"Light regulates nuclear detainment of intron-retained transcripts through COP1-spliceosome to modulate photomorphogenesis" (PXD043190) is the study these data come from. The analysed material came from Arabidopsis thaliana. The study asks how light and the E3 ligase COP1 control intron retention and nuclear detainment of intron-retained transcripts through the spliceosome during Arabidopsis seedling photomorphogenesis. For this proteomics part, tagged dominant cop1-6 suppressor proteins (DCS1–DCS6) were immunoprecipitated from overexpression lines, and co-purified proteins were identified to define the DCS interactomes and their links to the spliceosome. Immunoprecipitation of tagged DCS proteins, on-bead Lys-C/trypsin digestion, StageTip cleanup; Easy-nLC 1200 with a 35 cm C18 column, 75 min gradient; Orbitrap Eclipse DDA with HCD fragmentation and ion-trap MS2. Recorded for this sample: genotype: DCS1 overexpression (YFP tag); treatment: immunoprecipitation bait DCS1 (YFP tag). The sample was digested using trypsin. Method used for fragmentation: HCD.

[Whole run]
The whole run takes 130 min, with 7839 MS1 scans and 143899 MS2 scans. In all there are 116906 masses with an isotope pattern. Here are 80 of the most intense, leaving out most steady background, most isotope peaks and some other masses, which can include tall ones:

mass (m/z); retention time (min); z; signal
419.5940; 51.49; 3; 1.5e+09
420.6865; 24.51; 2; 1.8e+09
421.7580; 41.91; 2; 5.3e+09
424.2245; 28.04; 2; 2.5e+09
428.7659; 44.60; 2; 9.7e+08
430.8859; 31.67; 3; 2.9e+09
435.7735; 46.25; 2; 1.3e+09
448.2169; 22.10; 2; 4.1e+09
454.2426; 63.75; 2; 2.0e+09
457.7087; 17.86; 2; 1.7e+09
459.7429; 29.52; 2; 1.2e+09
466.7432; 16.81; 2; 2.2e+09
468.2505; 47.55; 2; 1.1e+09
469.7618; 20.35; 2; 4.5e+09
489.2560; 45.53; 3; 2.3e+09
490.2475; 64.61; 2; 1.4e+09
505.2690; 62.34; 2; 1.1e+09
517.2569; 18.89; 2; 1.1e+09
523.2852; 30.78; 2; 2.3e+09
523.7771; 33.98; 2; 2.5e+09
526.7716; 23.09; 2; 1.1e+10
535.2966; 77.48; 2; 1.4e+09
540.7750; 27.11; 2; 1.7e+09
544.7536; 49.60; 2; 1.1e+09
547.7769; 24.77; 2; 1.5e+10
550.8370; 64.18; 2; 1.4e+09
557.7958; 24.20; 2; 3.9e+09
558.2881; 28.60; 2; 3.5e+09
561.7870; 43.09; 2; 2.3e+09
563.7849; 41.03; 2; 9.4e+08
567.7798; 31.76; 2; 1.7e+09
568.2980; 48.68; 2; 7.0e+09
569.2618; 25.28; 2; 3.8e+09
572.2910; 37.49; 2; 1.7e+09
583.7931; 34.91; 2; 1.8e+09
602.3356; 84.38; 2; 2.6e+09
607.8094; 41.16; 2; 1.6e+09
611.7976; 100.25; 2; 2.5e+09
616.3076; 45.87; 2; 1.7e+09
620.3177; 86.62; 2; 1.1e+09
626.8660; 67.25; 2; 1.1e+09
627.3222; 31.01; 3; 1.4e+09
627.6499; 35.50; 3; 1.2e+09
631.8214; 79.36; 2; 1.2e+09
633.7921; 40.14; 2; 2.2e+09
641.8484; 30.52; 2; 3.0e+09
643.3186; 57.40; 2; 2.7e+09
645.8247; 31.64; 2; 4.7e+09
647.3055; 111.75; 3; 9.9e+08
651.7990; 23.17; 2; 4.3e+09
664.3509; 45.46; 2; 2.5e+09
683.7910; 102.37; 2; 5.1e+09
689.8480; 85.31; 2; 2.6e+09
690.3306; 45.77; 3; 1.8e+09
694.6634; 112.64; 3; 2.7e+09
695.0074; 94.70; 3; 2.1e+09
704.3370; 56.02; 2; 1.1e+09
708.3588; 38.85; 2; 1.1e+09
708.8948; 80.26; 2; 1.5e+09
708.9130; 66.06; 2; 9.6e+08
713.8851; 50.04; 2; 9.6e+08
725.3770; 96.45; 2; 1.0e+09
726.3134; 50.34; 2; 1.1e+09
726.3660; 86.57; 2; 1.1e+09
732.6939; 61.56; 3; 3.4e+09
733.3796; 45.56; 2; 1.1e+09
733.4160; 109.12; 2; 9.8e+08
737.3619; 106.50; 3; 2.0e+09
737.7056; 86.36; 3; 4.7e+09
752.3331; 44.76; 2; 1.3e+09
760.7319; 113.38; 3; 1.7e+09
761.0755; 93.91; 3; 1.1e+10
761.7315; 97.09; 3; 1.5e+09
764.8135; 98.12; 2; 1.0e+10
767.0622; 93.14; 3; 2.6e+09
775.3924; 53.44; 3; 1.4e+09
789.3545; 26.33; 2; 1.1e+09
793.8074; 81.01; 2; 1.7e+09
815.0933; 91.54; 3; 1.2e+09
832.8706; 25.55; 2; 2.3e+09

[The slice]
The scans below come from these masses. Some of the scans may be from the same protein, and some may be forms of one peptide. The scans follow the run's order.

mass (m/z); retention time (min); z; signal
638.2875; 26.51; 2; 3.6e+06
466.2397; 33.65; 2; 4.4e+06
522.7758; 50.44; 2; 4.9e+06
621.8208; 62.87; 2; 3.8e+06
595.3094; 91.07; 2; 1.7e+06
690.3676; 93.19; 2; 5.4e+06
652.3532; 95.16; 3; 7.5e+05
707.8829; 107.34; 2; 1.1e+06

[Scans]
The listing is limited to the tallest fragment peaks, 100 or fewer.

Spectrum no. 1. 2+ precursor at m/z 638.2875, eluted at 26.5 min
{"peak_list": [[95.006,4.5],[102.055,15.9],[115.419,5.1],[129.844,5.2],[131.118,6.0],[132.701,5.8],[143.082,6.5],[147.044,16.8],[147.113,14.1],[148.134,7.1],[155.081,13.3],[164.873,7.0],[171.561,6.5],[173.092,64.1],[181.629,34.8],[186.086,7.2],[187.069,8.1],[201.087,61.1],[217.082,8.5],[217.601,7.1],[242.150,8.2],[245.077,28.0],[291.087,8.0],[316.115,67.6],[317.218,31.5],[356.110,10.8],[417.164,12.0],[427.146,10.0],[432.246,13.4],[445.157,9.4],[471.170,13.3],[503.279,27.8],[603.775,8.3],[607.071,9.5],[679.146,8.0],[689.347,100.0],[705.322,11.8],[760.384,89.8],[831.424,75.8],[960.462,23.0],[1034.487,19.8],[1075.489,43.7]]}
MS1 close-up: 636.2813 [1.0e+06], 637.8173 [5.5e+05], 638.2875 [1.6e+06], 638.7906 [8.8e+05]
Annotated peaks: 147.113 y_1, 317.218 y_3, 432.246 y_4, 503.279 y_5, 689.347 y_7, 760.384 y_8, 831.424 y_9, 960.462 y_10, 1075.489 y_11, 201.087 b_2, 316.115 b_3, 445.157 b_4, 427.146 b_4-H2O, 173.092 a_2, 417.164 a_4, 143.082 int(AA), 217.082 int(ED-CO), 245.077 int(ED), 102.055 immonium E
ID: AEDEAAGEADGLK
Certainty: 0.99
Protein: Calnexin homolog 2 (At5g07340, Q38798)

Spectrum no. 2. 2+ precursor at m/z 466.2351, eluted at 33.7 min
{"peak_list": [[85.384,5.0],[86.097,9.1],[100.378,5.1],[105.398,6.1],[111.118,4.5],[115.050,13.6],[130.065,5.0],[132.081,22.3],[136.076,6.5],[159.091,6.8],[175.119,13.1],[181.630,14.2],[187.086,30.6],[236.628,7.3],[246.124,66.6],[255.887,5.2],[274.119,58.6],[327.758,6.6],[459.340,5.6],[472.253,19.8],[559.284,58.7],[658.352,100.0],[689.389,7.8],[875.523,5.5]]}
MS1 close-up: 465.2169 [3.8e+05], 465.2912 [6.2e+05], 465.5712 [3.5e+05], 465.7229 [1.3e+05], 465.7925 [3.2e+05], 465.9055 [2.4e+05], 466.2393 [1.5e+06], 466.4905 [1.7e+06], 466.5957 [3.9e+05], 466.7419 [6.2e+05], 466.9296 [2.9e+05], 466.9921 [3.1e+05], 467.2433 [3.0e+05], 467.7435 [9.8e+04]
Annotated peaks: 175.119 y_1, 472.253 y_4, 236.628 y_4²⁺, 559.284 y_5, 658.352 y_6, 274.119 b_2, 246.124 a_2, 159.091 immonium W
ID: SWVSPAER
Certainty: 0.95
Protein: Ultraviolet-B receptor UVR8 (UVR8, Q9FN03)

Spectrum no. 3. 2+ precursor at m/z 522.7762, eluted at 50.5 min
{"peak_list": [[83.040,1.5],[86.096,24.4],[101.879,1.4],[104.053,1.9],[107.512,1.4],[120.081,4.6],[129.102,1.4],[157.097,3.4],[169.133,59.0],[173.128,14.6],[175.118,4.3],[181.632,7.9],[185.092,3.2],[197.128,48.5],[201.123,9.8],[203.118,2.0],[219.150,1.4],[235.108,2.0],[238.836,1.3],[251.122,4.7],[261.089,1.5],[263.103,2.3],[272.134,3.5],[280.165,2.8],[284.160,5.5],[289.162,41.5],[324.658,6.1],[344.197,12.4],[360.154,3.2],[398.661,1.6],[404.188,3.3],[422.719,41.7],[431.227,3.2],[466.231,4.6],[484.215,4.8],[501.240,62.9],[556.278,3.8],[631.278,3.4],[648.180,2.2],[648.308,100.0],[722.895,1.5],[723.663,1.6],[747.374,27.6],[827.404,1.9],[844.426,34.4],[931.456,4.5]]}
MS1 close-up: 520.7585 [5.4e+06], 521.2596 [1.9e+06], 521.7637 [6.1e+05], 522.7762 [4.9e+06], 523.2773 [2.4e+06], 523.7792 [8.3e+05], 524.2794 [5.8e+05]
Annotated peaks: 175.118 y_1, 289.162 y_2, 404.188 y_3, 501.240 y_4, 251.122 y_4²⁺, 648.308 y_5, 324.658 y_5²⁺, 747.374 y_6, 844.426 y_7, 422.719 y_7²⁺, 931.456 y_8, 466.231 y_8²⁺, 201.123 b_2, 272.134 y_2-NH3, 484.215 y_4-NH3, 631.278 y_5-NH3, 827.404 y_7-NH3, 280.165 b_3-H2O, 173.128 a_2, 157.097 int(SP-CO), 169.133 int(PV-CO), 185.092 int(SP), 197.128 int(PV), 284.160 int(SPV), 344.197 int(PVF), 360.154 int(FPD), 431.227 int(SPVF), 556.278 int(PVFPD), 86.096 immonium L/I, 120.081 immonium F
ID: ISPVFPDNR
Certainty: 0.99
Protein: Cell division protein FtsZ homolog 2-2, chloroplastic (FTSZ2-2, Q9LXJ0)

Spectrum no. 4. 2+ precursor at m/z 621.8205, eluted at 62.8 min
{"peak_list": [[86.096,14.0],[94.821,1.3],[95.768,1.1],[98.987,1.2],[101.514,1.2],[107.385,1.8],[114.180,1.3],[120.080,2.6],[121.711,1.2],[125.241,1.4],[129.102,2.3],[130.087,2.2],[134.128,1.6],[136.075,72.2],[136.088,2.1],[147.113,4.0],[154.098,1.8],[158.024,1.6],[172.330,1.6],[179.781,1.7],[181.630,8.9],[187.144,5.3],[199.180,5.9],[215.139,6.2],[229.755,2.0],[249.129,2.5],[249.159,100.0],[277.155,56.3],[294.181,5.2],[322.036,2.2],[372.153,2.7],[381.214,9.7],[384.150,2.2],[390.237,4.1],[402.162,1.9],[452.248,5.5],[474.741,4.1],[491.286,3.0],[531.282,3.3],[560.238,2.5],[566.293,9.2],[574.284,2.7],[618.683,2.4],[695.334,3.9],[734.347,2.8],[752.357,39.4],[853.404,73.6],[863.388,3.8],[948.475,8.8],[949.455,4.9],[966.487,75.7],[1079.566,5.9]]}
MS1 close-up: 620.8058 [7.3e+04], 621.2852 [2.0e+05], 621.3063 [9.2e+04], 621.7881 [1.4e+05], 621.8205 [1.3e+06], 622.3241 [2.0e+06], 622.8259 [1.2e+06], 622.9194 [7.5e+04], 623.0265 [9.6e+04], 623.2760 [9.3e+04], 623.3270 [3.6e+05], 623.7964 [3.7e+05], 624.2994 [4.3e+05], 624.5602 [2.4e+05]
Annotated peaks: 147.113 y_1, 294.181 y_2, 381.214 y_3, 452.248 y_4, 566.293 y_5, 695.334 y_6, 752.357 y_7, 853.404 y_8, 966.487 y_9, 1079.566 y_10, 277.155 b_2, 390.237 b_3, 491.286 b_4, 949.455 b_9, 129.102 y_1-H2O, 130.087 y_1-NH3, 734.347 y_7-H2O, 948.475 y_9-H2O, 474.741 y_9-H2O²⁺, 531.282 y_10-H2O²⁺, 249.159 a_2, 187.144 int(LT-CO), 215.139 int(LT), 372.153 int(GENA), 402.162 int(TGEN), 86.096 immonium L/I, 120.080 immonium F, 136.075 immonium Y
ID: YLLTGENASFK
Certainty: 0.99
Protein: RNA helicase (AXX17_At4g38160, A0A178US90)

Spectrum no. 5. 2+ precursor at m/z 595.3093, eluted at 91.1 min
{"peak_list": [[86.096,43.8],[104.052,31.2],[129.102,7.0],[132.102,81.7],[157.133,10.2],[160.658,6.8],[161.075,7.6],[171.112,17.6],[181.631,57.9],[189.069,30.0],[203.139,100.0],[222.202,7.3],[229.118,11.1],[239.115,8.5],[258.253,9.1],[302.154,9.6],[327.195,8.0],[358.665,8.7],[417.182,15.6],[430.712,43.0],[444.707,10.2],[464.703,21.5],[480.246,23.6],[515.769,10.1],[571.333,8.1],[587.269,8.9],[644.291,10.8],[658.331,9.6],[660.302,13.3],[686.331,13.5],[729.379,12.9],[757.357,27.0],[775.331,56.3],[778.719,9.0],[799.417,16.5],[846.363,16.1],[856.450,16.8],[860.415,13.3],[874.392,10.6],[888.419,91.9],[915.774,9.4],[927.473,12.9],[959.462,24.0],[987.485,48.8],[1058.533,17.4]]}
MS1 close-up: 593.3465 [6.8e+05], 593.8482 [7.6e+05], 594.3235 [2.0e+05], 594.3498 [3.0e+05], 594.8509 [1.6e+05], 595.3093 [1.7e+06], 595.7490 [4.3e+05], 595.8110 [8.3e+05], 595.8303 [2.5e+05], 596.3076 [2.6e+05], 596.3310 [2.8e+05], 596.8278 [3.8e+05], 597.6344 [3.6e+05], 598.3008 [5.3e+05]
Annotated peaks: 132.102 y_1, 203.139 y_2, 189.069 b_2, 302.154 b_3, 417.182 b_4, 660.302 b_6, 775.331 b_7, 888.419 b_8, 444.707 b_8²⁺, 987.485 b_9, 1058.533 b_10, 161.075 a_2, 860.415 a_8, 171.112 int(GL), 229.118 int(LD), 86.096 immonium L/I, 104.052 immonium M
ID: MGLDDKDIVAL
Certainty: 0.99
Protein: L-ascorbate peroxidase S, chloroplastic/mitochondrial (APXS, Q42592)

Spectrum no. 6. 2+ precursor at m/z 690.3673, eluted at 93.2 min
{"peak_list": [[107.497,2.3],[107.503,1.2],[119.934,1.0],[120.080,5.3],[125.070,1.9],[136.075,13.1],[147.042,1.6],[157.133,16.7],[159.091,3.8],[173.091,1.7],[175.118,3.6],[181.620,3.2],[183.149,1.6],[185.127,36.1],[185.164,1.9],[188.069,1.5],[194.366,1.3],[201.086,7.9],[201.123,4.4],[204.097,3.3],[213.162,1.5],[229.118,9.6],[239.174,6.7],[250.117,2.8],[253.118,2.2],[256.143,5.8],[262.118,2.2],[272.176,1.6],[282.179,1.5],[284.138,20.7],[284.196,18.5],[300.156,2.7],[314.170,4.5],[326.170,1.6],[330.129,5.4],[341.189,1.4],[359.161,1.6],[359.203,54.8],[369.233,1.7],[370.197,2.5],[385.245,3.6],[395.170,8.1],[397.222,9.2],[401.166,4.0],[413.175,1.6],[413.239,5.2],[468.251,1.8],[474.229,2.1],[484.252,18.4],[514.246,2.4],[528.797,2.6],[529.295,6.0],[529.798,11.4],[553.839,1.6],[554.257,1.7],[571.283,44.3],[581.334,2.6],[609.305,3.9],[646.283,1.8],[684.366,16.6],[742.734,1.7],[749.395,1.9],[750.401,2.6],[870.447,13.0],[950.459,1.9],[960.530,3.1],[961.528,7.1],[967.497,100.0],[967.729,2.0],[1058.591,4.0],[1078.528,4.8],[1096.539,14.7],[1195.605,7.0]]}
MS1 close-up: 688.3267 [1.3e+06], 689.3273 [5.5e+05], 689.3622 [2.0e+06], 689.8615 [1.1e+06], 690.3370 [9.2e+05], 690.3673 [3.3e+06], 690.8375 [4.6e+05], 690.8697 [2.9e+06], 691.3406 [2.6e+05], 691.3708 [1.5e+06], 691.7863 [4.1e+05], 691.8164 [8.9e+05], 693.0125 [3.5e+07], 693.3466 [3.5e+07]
Annotated peaks: 175.118 y_1, 359.203 y_3, 474.229 y_4, 571.283 y_5, 684.366 y_6, 870.447 y_7, 967.497 y_8, 484.252 y_8²⁺, 1096.539 y_9, 1195.605 y_10, 185.127 b_2, 284.196 b_3, 413.239 b_4, 341.189 y_3-H2O, 554.257 y_5-NH3, 1078.528 y_9-H2O, 157.133 a_2, 385.245 a_4, 201.123 int(VE-CO), 229.118 int(VE), 256.143 int(PW-CO), 284.138 int(PW), 326.170 int(VEP), 397.222 int(PWL), 609.305 int(PWLPD), 159.091 immonium W
ID: ALVEPWLPDPSR
Certainty: 0.99
Protein: RNA helicase (AXX17_At4g38160, A0A178US90)

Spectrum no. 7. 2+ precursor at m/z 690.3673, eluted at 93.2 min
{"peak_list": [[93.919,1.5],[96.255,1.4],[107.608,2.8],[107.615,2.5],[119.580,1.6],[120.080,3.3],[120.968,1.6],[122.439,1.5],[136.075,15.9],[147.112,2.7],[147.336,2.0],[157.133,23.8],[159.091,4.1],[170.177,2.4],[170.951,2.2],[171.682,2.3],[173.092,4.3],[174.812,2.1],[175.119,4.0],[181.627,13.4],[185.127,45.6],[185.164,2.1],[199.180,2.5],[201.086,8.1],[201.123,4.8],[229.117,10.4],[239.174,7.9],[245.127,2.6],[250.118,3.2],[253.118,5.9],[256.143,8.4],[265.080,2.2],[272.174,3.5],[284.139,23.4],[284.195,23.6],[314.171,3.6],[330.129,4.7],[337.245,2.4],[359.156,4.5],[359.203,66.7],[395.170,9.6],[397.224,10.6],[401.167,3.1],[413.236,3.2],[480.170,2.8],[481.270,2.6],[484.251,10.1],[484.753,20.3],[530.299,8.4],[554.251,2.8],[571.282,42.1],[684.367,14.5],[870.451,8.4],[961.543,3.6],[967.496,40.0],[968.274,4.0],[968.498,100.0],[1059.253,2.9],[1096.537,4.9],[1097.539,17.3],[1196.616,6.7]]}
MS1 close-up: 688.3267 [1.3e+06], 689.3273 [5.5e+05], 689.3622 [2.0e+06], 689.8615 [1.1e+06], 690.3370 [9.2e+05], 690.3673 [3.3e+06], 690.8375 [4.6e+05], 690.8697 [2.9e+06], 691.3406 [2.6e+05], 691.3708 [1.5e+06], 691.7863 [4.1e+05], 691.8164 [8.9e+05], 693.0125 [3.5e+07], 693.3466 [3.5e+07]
The same precursor as scan 6 and at about the same time. Recurring here: scan 6's y_1, y_3, y_5, y_6, y_7, y_8, y_8²⁺ and y_9.
Annotated peaks: 175.119 y_1, 359.203 y_3, 571.282 y_5, 684.367 y_6, 870.451 y_7, 967.496 y_8, 484.251 y_8²⁺, 1096.537 y_9, 185.127 b_2, 284.195 b_3, 413.236 b_4, 245.127 y_2-NH3, 554.251 y_5-NH3, 157.133 a_2, 201.123 int(VE-CO), 229.117 int(VE), 256.143 int(PW-CO), 284.139 int(PW), 397.224 int(PWL), 159.091 immonium W
ID: ALVEPWLPDPSR
Certainty: 0.99
Protein: RNA helicase (AXX17_At4g38160, A0A178US90)

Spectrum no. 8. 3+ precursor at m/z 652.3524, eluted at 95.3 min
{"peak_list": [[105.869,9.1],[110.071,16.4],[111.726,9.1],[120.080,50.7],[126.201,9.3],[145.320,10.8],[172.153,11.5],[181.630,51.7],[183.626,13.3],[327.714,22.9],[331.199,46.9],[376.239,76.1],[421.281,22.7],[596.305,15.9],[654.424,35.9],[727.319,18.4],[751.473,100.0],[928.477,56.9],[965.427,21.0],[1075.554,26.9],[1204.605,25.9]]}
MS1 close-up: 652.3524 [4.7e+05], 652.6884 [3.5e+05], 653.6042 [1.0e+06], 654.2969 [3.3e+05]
Annotated peaks: 331.199 y_3, 654.424 y_6, 327.714 y_6²⁺, 751.473 y_7, 376.239 y_7²⁺, 928.477 b_9, 1075.554 b_10, 421.281 int(PPLI), 120.080 immonium F
ID: KGNLLSAEDFEPPLIPSK
Certainty: 0.90
Protein: Calnexin homolog 2 (At5g07340, Q38798)

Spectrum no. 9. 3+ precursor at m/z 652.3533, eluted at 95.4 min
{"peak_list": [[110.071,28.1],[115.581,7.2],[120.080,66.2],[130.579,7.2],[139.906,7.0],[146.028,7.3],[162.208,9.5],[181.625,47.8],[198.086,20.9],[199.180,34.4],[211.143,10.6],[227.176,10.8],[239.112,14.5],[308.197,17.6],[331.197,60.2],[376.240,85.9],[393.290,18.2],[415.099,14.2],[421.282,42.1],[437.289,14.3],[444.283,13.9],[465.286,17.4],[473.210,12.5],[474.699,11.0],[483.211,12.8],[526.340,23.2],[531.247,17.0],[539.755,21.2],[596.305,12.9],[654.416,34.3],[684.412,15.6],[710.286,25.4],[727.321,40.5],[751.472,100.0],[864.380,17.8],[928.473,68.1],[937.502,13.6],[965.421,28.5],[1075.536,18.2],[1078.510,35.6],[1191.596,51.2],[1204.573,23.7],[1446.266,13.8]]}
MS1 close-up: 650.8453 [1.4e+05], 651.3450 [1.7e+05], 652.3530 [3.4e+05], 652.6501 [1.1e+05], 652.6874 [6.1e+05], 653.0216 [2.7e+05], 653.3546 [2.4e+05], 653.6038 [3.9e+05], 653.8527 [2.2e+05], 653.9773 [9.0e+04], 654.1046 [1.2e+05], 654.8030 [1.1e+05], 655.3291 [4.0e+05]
Same precursor as scan 8 and at about the same time. The peaks in common include scan 8's b_9, b_10, y_3, y_6, y_7 and y_7²⁺.
Annotated peaks: 331.197 y_3, 444.283 y_4, 654.416 y_6, 751.472 y_7, 376.240 y_7²⁺, 526.340 b_5, 684.412 b_7, 928.473 b_9, 1075.536 b_10, 1204.573 b_11, 199.180 int(LL-CO), 211.143 int(PL), 227.176 int(LL), 308.197 int(PPL), 421.282 int(PPLI), 120.080 immonium F
ID: KGNLLSAEDFEPPLIPSK
Certainty: 0.90
Protein: Calnexin homolog 2 (At5g07340, Q38798)

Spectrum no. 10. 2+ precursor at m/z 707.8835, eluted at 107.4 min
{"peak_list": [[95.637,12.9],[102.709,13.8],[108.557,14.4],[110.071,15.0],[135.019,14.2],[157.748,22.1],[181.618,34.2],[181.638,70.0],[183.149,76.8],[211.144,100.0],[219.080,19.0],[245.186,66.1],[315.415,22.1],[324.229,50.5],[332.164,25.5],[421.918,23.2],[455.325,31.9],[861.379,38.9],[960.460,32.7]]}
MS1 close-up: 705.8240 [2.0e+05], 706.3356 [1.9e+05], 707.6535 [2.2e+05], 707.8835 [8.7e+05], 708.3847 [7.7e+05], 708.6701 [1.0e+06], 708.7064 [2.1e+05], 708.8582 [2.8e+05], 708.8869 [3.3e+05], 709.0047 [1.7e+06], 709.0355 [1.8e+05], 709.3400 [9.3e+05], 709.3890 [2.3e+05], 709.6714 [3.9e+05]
Annotated peaks: 245.186 y_2, 455.325 y_4, 219.080 b_2, 332.164 b_3, 861.379 b_9, 324.229 int(PII)
ID: M[Oxidation]ALNAASEGVPIIL
Certainty: 0.90
Protein: RNA helicase (AXX17_At4g38160, A0A178US90)

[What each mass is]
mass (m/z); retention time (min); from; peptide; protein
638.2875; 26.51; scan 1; AEDEAAGEADGLK; At5g07340
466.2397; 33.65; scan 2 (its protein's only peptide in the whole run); SWVSPAER; UVR8 (rests on one peptide)
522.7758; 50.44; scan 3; ISPVFPDNR; FTSZ2-2
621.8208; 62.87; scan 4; YLLTGENASFK; RNA helicase (A0A178US90)
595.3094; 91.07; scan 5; MGLDDKDIVAL; APXS
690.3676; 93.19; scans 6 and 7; ALVEPWLPDPSR; RNA helicase (A0A178US90)
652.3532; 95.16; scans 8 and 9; KGNLLSAEDFEPPLIPSK; At5g07340
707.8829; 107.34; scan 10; M[Oxidation]ALNAASEGVPIIL; RNA helicase (A0A178US90)

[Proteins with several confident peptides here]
- Scans 1, 8 and 9: 2 peptides of Calnexin homolog 2 (At5g07340, Q38798). These scans cover residues 206-223 and 416-428 of its 532 residues.
- Scans 4, 6, 7 and 10: 3 peptides of RNA helicase (AXX17_At4g38160, A0A178US90). These scans cover residues 635-646, 713-726 and 792-802 of its 895 residues.